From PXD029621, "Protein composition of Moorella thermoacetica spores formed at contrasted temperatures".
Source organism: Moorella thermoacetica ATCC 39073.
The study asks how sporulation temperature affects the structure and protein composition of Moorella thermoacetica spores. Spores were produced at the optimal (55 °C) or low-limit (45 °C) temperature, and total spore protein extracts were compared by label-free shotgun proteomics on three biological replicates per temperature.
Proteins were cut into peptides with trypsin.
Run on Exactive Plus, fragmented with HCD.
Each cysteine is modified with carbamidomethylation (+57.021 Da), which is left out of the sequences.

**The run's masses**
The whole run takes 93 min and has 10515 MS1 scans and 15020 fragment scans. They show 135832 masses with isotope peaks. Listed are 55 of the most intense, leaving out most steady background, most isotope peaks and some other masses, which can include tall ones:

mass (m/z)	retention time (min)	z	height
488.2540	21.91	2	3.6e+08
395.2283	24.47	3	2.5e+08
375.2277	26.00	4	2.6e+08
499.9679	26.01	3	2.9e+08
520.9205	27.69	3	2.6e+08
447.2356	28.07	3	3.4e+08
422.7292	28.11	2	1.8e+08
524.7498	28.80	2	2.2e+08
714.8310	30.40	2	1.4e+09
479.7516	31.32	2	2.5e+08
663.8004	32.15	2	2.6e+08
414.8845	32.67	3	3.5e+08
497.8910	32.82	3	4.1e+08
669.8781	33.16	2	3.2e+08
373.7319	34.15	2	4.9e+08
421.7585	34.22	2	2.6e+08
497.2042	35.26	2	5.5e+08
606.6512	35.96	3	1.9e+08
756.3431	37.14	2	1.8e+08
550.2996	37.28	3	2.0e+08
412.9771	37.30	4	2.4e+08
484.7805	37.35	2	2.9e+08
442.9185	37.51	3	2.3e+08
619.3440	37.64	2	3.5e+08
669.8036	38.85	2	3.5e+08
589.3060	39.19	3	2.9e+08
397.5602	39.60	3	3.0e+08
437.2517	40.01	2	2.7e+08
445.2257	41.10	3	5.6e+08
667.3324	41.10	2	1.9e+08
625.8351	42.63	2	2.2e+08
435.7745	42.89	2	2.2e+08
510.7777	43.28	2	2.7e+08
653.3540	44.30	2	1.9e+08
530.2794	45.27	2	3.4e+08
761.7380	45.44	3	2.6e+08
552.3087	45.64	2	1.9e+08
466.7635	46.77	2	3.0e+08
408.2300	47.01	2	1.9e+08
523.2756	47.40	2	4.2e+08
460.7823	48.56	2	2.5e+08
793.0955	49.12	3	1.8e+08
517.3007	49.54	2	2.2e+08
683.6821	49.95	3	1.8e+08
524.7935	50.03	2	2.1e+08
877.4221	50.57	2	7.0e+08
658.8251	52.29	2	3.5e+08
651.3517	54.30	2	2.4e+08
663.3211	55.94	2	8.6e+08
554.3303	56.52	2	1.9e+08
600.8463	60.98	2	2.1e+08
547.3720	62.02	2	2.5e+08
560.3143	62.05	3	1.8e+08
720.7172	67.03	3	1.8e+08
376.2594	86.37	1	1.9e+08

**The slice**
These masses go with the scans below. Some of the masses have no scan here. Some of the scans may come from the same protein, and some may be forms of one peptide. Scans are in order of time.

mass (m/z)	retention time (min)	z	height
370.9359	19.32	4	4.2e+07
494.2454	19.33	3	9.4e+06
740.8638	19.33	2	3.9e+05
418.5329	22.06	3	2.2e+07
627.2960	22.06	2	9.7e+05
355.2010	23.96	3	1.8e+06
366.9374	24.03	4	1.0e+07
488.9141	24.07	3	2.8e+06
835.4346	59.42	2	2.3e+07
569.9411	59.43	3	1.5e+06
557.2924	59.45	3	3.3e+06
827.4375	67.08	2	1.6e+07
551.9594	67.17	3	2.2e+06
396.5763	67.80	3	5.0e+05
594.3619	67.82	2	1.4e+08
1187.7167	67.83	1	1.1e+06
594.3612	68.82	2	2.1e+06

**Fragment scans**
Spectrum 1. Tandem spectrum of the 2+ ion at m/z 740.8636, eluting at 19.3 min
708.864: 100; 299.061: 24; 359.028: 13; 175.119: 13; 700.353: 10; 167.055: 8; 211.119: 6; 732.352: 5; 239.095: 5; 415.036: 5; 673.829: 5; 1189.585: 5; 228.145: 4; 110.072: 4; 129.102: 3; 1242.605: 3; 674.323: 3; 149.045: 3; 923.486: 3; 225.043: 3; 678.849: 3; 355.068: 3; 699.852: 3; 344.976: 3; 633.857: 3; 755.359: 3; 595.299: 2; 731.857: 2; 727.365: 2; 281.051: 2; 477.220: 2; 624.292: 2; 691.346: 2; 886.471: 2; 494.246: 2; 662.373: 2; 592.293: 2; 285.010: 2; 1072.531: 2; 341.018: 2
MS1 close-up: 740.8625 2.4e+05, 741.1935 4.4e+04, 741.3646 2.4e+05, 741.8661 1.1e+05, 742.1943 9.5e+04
Candidate: ARHEFNPM(+15.99)LGHR
Estimated confidence: good, 90%
Protein: Pyruvate, phosphate dikinase (Moth_0607, Q2RKV2)
Matched peaks:
175.119	y1
228.145	b2
494.246	b4
755.359	b6
662.373	y6-CH4SO
923.486	y8-CH4SO
1189.585	y10-CH4SO
211.119	b2-NH3
477.220	b4-NH3
624.292	b5-NH3
1242.605	b11-CH4SO
727.365	a6
708.864	prec-CH4SO++
731.857	prec-H2O++
732.352	prec-NH3++
110.072	H immonium

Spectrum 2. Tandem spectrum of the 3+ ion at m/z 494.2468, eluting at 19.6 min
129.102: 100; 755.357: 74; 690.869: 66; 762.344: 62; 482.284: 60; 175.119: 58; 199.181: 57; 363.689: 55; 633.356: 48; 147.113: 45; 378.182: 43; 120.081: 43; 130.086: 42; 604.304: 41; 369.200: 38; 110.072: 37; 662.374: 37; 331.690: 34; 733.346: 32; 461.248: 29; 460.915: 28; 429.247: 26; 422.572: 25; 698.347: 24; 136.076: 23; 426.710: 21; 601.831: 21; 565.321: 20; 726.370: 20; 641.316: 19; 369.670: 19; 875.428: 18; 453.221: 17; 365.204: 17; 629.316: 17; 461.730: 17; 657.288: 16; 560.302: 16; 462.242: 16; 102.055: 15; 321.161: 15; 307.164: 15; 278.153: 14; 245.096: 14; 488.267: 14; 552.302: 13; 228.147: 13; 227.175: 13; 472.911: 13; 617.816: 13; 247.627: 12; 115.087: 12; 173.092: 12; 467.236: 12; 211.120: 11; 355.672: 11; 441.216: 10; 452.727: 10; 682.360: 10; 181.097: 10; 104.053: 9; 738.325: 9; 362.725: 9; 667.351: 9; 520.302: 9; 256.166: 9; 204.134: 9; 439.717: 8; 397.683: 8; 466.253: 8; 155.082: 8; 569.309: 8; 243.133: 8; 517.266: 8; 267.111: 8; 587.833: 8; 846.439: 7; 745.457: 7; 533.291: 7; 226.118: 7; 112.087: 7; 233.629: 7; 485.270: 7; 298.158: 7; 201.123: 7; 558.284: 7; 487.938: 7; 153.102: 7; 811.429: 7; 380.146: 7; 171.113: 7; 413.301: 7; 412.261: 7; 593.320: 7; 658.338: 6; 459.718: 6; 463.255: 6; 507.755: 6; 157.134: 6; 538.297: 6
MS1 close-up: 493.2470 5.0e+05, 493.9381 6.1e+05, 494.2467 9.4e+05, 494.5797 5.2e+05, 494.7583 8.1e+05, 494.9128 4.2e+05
The same neutral mass as scan 1, at another charge and at about the same time. Shared peaks include scan 1's b2, b6 and y1.
Candidate: ARHEFNPM(+15.99)LGHR
Estimated confidence: firm, 99%
Protein: Pyruvate, phosphate dikinase (Moth_0607, Q2RKV2)
Matched peaks:
175.119	y1
369.200	y3
482.284	y4
629.316	y5
726.370	y6
363.689	y6++
228.147	b2
365.204	b3
247.627	b4++
641.316	b5
321.161	b5++
755.357	b6
378.182	b6++
426.710	b7++
565.321	y5-CH4SO
662.374	y6-CH4SO
331.690	y6-CH4SO++
211.120	b2-NH3
738.325	b6-NH3
369.670	b6-NH3++
472.911	prec-CH4SO+++
102.055	E immonium
104.053	M immonium
110.072	H immonium
112.087	R-NH3 immonium
120.081	F immonium

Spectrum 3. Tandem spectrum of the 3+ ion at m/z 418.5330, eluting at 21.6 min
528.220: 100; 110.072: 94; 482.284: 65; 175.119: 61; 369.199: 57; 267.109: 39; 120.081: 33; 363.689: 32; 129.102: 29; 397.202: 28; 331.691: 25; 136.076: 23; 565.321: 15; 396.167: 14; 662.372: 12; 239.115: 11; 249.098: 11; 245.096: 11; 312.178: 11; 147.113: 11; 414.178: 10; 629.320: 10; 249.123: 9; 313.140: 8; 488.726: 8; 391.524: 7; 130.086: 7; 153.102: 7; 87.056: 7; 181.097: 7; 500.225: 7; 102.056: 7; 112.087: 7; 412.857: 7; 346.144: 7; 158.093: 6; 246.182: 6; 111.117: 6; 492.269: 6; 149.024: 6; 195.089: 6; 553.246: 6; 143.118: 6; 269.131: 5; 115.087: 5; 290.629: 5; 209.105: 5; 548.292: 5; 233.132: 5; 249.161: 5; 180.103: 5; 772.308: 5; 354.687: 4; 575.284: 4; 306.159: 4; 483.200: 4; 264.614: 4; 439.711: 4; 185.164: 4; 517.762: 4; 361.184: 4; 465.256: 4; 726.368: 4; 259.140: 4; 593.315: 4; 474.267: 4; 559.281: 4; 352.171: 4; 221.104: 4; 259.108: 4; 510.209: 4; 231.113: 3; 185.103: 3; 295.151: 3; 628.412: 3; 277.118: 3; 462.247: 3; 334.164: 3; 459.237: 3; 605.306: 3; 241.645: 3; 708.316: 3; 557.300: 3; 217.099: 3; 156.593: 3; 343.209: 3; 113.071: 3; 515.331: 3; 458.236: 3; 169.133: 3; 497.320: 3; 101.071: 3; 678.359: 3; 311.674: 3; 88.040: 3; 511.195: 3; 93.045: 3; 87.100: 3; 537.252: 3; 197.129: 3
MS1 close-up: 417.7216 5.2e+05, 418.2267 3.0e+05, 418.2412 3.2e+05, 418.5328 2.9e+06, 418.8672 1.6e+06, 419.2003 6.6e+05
Compared with scan 1, this peptide measures about 227.14 Da lighter. Recurring here: that scan's y1. Shifted by that mass: scan 1's b4 to 267.109 (b2 here), b6 to 528.220 (b4 here).
Candidate: HEFNPM(+15.99)LGHR
Estimated confidence: firm, 99%
Protein: Pyruvate, phosphate dikinase (Moth_0607, Q2RKV2)
Matched peaks:
175.119	y1
312.178	y2
156.593	y2++
369.199	y3
185.103	y3++
482.284	y4
241.645	y4++
629.320	y5
726.368	y6
363.689	y6++
267.109	b2
414.178	b3
528.220	b4
264.614	b4++
313.140	b5++
772.308	b6
158.093	y1-NH3
295.151	y2-NH3
352.171	y3-NH3
465.256	y4-NH3
233.132	y4-NH3++
565.321	y5-CH4SO
662.372	y6-CH4SO
331.691	y6-CH4SO++
249.098	b2-H2O
396.167	b3-H2O
510.209	b4-H2O
511.195	b4-NH3
239.115	a2
500.225	a4
397.202	prec-CH4SO+++
412.857	prec-NH3+++
195.089	internal-GH
217.099	internal-PM(+15.99)-CO
245.096	internal-PM(+15.99)
249.123	internal-EF-CO
259.108	internal-EF-H2O
277.118	internal-EF
87.056	N immonium
102.056	E immonium
110.072	H immonium
112.087	R-NH3 immonium
120.081	F immonium

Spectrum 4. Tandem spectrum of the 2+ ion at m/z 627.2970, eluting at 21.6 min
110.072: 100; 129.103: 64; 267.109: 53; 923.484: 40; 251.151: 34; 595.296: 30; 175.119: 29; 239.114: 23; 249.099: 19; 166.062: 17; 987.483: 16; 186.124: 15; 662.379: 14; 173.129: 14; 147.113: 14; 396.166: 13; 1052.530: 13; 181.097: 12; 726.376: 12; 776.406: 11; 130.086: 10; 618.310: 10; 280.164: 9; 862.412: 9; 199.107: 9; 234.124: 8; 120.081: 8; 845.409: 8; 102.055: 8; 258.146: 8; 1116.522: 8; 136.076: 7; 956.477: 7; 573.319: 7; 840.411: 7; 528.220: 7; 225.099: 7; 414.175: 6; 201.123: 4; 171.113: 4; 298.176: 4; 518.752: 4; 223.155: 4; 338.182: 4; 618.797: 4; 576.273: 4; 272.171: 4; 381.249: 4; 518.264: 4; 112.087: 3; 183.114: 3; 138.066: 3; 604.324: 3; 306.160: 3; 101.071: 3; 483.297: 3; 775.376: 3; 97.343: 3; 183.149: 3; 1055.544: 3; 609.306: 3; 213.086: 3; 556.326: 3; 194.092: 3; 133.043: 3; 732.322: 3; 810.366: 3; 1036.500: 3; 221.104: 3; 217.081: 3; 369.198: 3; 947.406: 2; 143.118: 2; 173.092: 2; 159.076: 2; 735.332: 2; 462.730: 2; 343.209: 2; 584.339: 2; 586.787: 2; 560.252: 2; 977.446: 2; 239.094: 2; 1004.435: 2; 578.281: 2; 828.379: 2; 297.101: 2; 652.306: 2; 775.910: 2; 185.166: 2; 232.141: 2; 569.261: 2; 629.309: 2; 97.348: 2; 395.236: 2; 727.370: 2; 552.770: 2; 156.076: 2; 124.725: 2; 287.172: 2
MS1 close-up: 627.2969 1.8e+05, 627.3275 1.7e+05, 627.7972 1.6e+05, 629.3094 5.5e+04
The same neutral mass as scan 3, at another charge and at about the same time. Recurring here: that scan's b2, b3, b4, y1, y3, y5 and y6.
Candidate: HEFNPM(+15.99)LGHR
Estimated confidence: firm, 99%
Protein: Pyruvate, phosphate dikinase (Moth_0607, Q2RKV2)
Matched peaks:
175.119	y1
369.198	y3
629.309	y5
726.376	y6
840.411	y7
987.483	y8
1116.522	y9
267.109	b2
414.175	b3
528.220	b4
923.484	y8-CH4SO
1052.530	y9-CH4SO
249.099	b2-H2O
396.166	b3-H2O
239.114	a2
595.296	prec-CH4SO++
102.055	E immonium
110.072	H immonium
112.087	R-NH3 immonium
120.081	F immonium

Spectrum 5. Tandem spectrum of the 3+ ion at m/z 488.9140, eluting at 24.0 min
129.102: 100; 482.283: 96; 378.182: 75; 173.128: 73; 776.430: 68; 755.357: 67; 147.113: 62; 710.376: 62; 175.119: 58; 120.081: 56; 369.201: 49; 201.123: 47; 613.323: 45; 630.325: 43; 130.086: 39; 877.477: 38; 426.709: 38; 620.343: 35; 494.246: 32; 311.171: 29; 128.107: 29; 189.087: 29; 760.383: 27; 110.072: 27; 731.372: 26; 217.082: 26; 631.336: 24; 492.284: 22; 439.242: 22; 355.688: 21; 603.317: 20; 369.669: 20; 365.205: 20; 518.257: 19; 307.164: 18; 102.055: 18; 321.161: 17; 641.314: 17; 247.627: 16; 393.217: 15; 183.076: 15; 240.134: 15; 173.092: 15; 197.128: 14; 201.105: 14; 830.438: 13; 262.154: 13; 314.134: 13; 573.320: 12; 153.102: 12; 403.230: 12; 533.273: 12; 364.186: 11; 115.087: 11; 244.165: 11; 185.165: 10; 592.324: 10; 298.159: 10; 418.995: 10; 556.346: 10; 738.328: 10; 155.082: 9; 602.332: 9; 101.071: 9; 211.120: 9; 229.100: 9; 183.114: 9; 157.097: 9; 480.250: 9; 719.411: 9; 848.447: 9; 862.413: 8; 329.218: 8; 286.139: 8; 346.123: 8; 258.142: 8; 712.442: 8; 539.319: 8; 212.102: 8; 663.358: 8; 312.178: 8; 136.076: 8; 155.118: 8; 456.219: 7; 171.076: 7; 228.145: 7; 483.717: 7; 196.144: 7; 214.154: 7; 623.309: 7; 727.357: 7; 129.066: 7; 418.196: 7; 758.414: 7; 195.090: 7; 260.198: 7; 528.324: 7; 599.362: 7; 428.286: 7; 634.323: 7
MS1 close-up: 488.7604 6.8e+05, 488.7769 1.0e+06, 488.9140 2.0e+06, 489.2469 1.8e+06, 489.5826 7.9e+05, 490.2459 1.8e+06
Relative to scan 1, this peptide measures about 15.99 Da lighter. Recurring here: scan 1's b2, b4, b6 and y1.
Candidate: ARHEFNPMLGHR
Estimated confidence: firm, 99%
Protein: Pyruvate, phosphate dikinase (Moth_0607, Q2RKV2)
Matched peaks:
175.119	y1
312.178	y2
369.201	y3
482.283	y4
613.323	y5
307.164	y5++
710.376	y6
355.688	y6++
228.145	b2
365.205	b3
494.246	b4
247.627	b4++
641.314	b5
321.161	b5++
755.357	b6
378.182	b6++
426.709	b7++
211.120	b2-NH3
623.309	b5-H2O
738.328	b6-NH3
369.669	b6-NH3++
418.196	b7-NH3++
483.717	b8-NH3++
102.055	E immonium
110.072	H immonium
120.081	F immonium

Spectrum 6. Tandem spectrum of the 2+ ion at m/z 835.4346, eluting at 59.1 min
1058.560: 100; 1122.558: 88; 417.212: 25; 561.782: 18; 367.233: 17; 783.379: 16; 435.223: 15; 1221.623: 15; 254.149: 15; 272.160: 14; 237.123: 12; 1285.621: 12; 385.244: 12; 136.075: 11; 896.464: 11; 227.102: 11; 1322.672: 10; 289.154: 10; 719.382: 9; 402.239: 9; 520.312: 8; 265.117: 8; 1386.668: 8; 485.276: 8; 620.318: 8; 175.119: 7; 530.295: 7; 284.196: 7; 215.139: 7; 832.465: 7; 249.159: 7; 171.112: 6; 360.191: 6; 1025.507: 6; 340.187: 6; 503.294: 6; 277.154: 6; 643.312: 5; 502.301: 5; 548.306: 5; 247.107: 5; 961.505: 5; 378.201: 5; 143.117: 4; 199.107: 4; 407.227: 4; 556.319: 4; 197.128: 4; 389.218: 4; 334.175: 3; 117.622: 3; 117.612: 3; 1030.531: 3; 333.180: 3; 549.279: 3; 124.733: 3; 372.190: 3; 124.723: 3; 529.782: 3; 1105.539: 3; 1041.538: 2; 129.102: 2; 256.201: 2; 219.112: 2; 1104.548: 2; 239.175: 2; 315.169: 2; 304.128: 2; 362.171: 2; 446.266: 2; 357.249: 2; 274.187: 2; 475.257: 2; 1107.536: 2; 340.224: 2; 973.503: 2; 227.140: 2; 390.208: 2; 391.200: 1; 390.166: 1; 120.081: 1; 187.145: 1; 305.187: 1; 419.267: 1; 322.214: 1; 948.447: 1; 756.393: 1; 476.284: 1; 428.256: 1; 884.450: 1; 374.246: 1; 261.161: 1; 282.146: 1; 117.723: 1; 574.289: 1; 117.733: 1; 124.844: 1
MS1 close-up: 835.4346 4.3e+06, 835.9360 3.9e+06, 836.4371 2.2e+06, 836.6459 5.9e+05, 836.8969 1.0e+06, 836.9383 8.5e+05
Candidate: LGITYPEIYAM(+15.99)QVR
Estimated confidence: firm, 99%
Protein: Pyruvate, phosphate dikinase (Moth_0607, Q2RKV2)
Matched peaks:
175.119	y1
274.187	y2
549.279	y4
620.318	y5
783.379	y6
896.464	y7
1025.507	y8
1122.558	y9
561.782	y9++
1285.621	y10
643.312	y10++
1386.668	y11
171.112	b2
284.196	b3
385.244	b4
548.306	b5
556.319	y5-CH4SO
719.382	y6-CH4SO
832.465	y7-CH4SO
961.505	y8-CH4SO
1058.560	y9-CH4SO
1104.548	y9-H2O
1105.539	y9-NH3
529.782	y9-CH4SO++
1221.623	y10-CH4SO
1322.672	y11-CH4SO
367.233	b4-H2O
530.295	b5-H2O
756.393	b7-H2O
143.117	a2
256.201	a3
357.249	a4
520.312	a5
254.149	internal-GIT-H2O
272.160	internal-GIT
340.187	internal-PEI
360.191	internal-ITY-H2O
362.171	internal-TYP
378.201	internal-ITY
390.166	internal-YPE
435.223	internal-GITY
475.257	internal-ITYP
574.289	internal-PEIYA
136.075	Y immonium

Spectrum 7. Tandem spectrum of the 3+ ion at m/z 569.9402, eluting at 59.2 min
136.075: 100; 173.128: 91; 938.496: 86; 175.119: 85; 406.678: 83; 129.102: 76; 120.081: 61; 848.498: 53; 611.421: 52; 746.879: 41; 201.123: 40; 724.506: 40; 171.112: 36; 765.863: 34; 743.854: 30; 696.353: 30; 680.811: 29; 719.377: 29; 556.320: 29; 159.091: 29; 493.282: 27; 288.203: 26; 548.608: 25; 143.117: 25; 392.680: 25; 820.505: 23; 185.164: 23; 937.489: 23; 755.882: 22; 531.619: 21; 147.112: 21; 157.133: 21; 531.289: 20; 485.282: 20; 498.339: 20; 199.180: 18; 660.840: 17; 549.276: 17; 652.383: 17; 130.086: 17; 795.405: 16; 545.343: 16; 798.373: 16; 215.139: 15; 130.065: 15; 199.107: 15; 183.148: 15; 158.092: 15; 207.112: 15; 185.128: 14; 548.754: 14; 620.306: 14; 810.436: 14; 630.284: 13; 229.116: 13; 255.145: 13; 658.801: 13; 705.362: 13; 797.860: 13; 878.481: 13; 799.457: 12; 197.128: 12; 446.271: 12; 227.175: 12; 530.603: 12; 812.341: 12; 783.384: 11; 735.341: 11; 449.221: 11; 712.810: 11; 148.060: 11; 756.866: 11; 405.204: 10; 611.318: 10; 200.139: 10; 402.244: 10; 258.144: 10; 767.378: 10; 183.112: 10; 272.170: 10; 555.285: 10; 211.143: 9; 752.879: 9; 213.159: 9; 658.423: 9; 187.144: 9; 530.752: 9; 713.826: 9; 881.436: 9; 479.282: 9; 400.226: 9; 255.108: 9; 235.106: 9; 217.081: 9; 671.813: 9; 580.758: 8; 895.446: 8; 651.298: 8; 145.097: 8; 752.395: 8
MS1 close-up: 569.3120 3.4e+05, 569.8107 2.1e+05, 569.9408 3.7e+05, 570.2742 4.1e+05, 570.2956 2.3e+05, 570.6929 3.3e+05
Against scan 6, this peptide measures about 37.94 Da heavier. Shared peaks include scan 6's b2, y1, y4 and y6. Moved by the same mass, divided by the ion's charge: that scan's y9++ to 580.758.
Candidate: LGITYPEIYAM(+15.99)QVR with a calcium ion in place of two protons (+37.947 Da) (unlocalised)
Estimated confidence: fair, 75%
Also possible: another sequence or form - speculative, 25%
Protein: Pyruvate, phosphate dikinase (Moth_0607, Q2RKV2), if the peptide is right
Matched peaks:
175.119	y1
402.244	y3
549.276	y4
783.384	y6
580.758	y9++
712.810	y11++
797.860	y13++
171.112	b2
812.341	b7
158.092	y1-NH3
485.282	y4-CH4SO
556.320	y5-CH4SO
719.377	y6-CH4SO
548.754	y9-CH4SO++
680.811	y11-CH4SO++
765.863	y13-CH4SO++
143.117	a2
548.608	prec-CH4SO+++
136.075	Y immonium

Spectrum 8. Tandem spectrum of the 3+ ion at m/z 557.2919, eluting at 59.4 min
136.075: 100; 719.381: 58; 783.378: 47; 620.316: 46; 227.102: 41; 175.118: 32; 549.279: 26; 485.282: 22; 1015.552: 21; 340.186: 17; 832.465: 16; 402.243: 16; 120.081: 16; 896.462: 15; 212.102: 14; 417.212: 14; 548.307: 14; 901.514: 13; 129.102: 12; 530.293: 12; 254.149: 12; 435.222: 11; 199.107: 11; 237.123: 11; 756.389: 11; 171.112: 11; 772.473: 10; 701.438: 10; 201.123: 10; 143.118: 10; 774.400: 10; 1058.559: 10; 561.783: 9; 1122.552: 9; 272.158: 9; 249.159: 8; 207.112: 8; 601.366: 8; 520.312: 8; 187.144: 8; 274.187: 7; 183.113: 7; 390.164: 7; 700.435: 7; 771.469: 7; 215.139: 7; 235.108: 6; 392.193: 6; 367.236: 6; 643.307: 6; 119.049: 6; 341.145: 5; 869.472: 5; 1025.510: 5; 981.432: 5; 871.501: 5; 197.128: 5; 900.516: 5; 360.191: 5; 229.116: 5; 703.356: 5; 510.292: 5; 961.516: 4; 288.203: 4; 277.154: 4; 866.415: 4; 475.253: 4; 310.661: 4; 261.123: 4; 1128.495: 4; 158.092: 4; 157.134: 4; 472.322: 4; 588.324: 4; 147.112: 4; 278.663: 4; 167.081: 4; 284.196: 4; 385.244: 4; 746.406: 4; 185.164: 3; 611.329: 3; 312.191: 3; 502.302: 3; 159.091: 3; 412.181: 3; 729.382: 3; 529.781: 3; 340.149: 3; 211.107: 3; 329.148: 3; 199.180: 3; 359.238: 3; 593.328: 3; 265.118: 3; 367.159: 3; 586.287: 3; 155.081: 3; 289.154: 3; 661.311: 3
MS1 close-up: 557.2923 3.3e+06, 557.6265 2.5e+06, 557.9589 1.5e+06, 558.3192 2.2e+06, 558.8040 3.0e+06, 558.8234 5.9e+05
The same neutral mass as scan 6, in a different charge state and at about the same time. The peaks in common include that scan's y4, y5, y6, y7, y8, y9, y9++ and y10++.
Candidate: LGITYPEIYAM(+15.99)QVR
Estimated confidence: firm, 99%
Protein: Pyruvate, phosphate dikinase (Moth_0607, Q2RKV2)
Matched peaks:
175.118	y1
274.187	y2
402.243	y3
549.279	y4
620.316	y5
310.661	y5++
783.378	y6
392.193	y6++
896.462	y7
1025.510	y8
1122.552	y9
561.783	y9++
643.307	y10++
171.112	b2
284.196	b3
385.244	b4
548.307	b5
774.400	b7
158.092	y1-NH3
485.282	y4-CH4SO
278.663	y5-CH4SO++
719.381	y6-CH4SO
360.191	y6-CH4SO++
832.465	y7-CH4SO
1058.559	y9-CH4SO
529.781	y9-CH4SO++
367.236	b4-H2O
530.293	b5-H2O
756.389	b7-H2O
869.472	b8-H2O
143.118	a2
520.312	a5
746.406	a7
187.144	internal-IT-CO
197.128	internal-IT-H2O
199.107	internal-PE-CO
207.112	internal-YA-CO
215.139	internal-IT
227.102	internal-PE
235.108	internal-YA
237.123	internal-TY-CO
249.159	internal-IY-CO
254.149	internal-GIT-H2O
261.123	internal-YP
265.118	internal-TY
272.158	internal-GIT
277.154	internal-IY
340.186	internal-PEI
390.164	internal-YPE
435.222	internal-GITY
475.253	internal-ITYP
136.075	Y immonium

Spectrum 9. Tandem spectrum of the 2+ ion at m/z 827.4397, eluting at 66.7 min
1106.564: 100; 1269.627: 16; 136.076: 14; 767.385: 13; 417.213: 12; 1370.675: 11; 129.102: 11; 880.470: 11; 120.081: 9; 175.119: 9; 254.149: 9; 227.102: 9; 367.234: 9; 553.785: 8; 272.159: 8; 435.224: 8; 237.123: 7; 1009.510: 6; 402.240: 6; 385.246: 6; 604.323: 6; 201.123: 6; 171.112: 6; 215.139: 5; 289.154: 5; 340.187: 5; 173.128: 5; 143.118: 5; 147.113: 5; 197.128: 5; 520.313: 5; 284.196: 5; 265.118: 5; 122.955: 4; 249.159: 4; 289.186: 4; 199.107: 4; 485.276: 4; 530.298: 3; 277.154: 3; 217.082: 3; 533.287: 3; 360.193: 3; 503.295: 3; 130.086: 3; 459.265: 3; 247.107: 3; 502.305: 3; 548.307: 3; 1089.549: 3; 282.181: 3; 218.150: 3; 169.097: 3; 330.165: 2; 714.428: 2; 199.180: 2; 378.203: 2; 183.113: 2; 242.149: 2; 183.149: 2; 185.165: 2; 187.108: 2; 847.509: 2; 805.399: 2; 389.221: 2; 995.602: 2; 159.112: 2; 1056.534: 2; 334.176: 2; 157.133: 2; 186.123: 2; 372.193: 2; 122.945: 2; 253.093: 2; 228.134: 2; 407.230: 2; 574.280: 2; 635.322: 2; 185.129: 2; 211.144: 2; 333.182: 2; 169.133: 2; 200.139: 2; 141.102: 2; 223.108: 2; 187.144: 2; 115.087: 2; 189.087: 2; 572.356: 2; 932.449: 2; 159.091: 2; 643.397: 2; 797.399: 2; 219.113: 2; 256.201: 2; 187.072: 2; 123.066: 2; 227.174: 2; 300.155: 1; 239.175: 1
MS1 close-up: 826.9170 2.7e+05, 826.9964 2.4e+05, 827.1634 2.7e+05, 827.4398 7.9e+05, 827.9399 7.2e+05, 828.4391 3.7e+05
Compared with scan 8, the neutral mass is about 15.99 Da lighter. Recurring here: that scan's b2, b3, b4, b5 and y1. Shifted by that mass: scan 8's y4 to 533.287, y5 to 604.323, y6 to 767.385, y7 to 880.470, y8 to 1009.510.
Candidate: LGITYPEIYAMQVR
Estimated confidence: firm, 99%
Protein: Pyruvate, phosphate dikinase (Moth_0607, Q2RKV2)
Matched peaks:
175.119	y1
533.287	y4
604.323	y5
767.385	y6
880.470	y7
1009.510	y8
1106.564	y9
553.785	y9++
1269.627	y10
635.322	y10++
1370.675	y11
171.112	b2
284.196	b3
385.246	b4
548.307	b5
367.234	b4-H2O
530.298	b5-H2O
143.118	a2
256.201	a3
520.313	a5
187.144	internal-IT-CO
197.128	internal-IT-H2O
199.107	internal-PE-CO
200.139	internal-QV-CO
215.139	internal-IT
227.102	internal-PE
228.134	internal-QV
237.123	internal-TY-CO
247.107	internal-TY-H2O
249.159	internal-IY-CO
254.149	internal-GIT-H2O
265.118	internal-TY
272.159	internal-GIT
277.154	internal-IY
340.187	internal-PEI
360.193	internal-ITY-H2O
378.203	internal-ITY
435.224	internal-GITY
136.076	Y immonium

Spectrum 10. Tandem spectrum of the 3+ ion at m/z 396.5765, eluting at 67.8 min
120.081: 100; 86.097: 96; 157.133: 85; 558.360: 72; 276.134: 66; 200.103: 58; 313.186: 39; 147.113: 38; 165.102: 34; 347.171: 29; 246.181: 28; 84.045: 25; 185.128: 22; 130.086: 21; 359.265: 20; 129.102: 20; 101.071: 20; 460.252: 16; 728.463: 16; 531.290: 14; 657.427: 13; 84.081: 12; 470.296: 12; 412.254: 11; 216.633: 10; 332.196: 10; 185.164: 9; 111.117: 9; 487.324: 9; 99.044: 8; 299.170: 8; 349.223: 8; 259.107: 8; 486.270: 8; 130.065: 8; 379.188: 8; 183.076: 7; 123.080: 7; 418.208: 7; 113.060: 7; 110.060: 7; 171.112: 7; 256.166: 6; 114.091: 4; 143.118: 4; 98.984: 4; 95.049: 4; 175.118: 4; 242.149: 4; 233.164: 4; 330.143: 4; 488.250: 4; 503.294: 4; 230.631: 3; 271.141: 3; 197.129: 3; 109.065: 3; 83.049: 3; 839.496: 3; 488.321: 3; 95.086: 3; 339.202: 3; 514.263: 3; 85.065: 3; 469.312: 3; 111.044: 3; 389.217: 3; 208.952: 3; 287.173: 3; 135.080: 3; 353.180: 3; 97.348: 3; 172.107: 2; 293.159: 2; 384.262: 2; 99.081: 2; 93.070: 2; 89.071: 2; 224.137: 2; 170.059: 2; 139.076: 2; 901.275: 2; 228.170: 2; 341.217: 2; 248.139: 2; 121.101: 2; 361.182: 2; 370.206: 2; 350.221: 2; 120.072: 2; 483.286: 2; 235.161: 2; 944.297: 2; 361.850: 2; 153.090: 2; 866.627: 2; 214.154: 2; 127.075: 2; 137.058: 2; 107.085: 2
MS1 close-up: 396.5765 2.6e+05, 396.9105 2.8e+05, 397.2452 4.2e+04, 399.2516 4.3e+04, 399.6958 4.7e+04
Candidate: AIFQAVAQLVK
Estimated confidence: firm, 99%
Protein: Pyruvate, phosphate dikinase (Moth_0607, Q2RKV2)
Matched peaks:
147.113	y1
246.181	y2
359.265	y3
487.324	y4
558.360	y5
657.427	y6
728.463	y7
185.128	b2
332.196	b3
460.252	b4
531.290	b5
129.102	y1-H2O
130.086	y1-NH3
228.170	y2-H2O
469.312	y4-H2O
470.296	y4-NH3
839.496	y8-NH3
514.263	b5-NH3
157.133	a2
503.294	a5
143.118	internal-AV-CO
171.112	internal-AV
172.107	internal-QA-CO
200.103	internal-QA
214.154	internal-QL-CO
242.149	internal-QL
248.139	internal-FQ-CO
276.134	internal-FQ
299.170	internal-QAV
313.186	internal-AQL
341.217	internal-QLV
347.171	internal-FQA
370.206	internal-QAVA
389.217	internal-IFQ
412.254	internal-VAQL
84.045	Q-NH3 immonium
84.081	K-NH3 immonium
86.097	L/I immonium
101.071	Q immonium
120.081	F immonium

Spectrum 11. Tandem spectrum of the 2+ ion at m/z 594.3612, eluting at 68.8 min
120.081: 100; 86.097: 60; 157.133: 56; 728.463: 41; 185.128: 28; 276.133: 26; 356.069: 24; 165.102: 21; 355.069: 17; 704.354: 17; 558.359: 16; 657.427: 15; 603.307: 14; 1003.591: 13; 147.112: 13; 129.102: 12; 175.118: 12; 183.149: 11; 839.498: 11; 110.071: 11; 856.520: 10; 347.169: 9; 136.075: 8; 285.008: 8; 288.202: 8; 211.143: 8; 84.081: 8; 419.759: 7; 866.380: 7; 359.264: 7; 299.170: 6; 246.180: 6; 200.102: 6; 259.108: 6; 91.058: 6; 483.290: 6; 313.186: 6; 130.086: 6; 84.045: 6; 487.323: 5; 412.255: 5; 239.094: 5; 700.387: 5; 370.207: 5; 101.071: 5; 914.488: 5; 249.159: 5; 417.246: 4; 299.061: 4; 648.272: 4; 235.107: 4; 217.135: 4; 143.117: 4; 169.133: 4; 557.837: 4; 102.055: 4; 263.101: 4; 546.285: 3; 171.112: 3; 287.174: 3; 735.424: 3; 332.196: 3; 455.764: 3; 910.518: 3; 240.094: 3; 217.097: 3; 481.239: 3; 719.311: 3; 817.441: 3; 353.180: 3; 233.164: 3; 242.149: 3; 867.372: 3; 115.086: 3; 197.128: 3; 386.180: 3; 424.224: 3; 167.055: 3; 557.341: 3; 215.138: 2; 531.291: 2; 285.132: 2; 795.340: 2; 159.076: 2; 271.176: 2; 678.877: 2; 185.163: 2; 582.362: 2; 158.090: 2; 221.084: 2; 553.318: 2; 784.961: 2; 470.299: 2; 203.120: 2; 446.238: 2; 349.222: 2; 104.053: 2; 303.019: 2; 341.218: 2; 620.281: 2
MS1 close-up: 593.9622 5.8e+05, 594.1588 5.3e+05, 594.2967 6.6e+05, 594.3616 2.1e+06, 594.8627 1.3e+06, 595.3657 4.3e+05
The same neutral mass as scan 10, at another charge. Shared peaks include scan 10's b5, y1, y2, y3, y4, y5, y6 and y7.
Candidate: AIFQAVAQLVK
Estimated confidence: firm, 99%
Protein: Pyruvate, phosphate dikinase (Moth_0607, Q2RKV2)
Matched peaks:
147.112	y1
246.180	y2
359.264	y3
487.323	y4
558.359	y5
657.427	y6
728.463	y7
856.520	y8
1003.591	y9
185.128	b2
332.196	b3
531.291	b5
129.102	y1-H2O
130.086	y1-NH3
470.299	y4-NH3
839.498	y8-NH3
157.133	a2
143.117	internal-AV-CO
171.112	internal-AV
200.102	internal-QA
242.149	internal-QL
276.133	internal-FQ
299.170	internal-QAV
313.186	internal-AQL
341.218	internal-QLV
347.169	internal-FQA
370.207	internal-QAVA
412.255	internal-VAQL
446.238	internal-FQAV
84.045	Q-NH3 immonium
84.081	K-NH3 immonium
86.097	L/I immonium
101.071	Q immonium
120.081	F immonium

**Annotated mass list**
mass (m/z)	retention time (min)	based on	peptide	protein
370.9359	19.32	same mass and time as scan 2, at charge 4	ARHEFNPM(+15.99)LGHR	Pyruvate, phosphate dikinase (Q2RKV2)
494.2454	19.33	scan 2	ARHEFNPM(+15.99)LGHR	Pyruvate, phosphate dikinase (Q2RKV2)
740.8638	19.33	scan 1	ARHEFNPM(+15.99)LGHR	Pyruvate, phosphate dikinase (Q2RKV2)
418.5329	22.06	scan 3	HEFNPM(+15.99)LGHR	Pyruvate, phosphate dikinase (Q2RKV2)
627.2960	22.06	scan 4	HEFNPM(+15.99)LGHR	Pyruvate, phosphate dikinase (Q2RKV2)
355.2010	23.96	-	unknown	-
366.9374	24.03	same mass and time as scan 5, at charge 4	ARHEFNPMLGHR	Pyruvate, phosphate dikinase (Q2RKV2)
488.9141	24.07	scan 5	ARHEFNPMLGHR	Pyruvate, phosphate dikinase (Q2RKV2)
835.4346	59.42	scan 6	LGITYPEIYAM(+15.99)QVR	Pyruvate, phosphate dikinase (Q2RKV2)
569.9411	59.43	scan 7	LGITYPEIYAM(+15.99)QVR and a calcium ion in place of two protons (+37.947 Da), position not fixed by the fragments (uncertain)	Pyruvate, phosphate dikinase (Q2RKV2), if the peptide is right
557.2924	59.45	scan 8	LGITYPEIYAM(+15.99)QVR	Pyruvate, phosphate dikinase (Q2RKV2)
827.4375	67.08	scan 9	LGITYPEIYAMQVR	Pyruvate, phosphate dikinase (Q2RKV2)
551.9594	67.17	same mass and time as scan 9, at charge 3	LGITYPEIYAMQVR	Pyruvate, phosphate dikinase (Q2RKV2)
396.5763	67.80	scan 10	AIFQAVAQLVK	Pyruvate, phosphate dikinase (Q2RKV2)
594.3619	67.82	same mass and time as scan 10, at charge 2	AIFQAVAQLVK	Pyruvate, phosphate dikinase (Q2RKV2)
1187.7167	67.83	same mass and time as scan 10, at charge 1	AIFQAVAQLVK	Pyruvate, phosphate dikinase (Q2RKV2)
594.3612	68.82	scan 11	AIFQAVAQLVK	Pyruvate, phosphate dikinase (Q2RKV2)

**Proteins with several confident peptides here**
- Scans 1, 2, 3, 4, 5, 6, 8, 9, 10 and 11: 4 peptides of Pyruvate, phosphate dikinase (Moth_0607, Q2RKV2). These scans cover residues 661-672 and 676-700 of its 884 residues. Scan 7 may belong here too.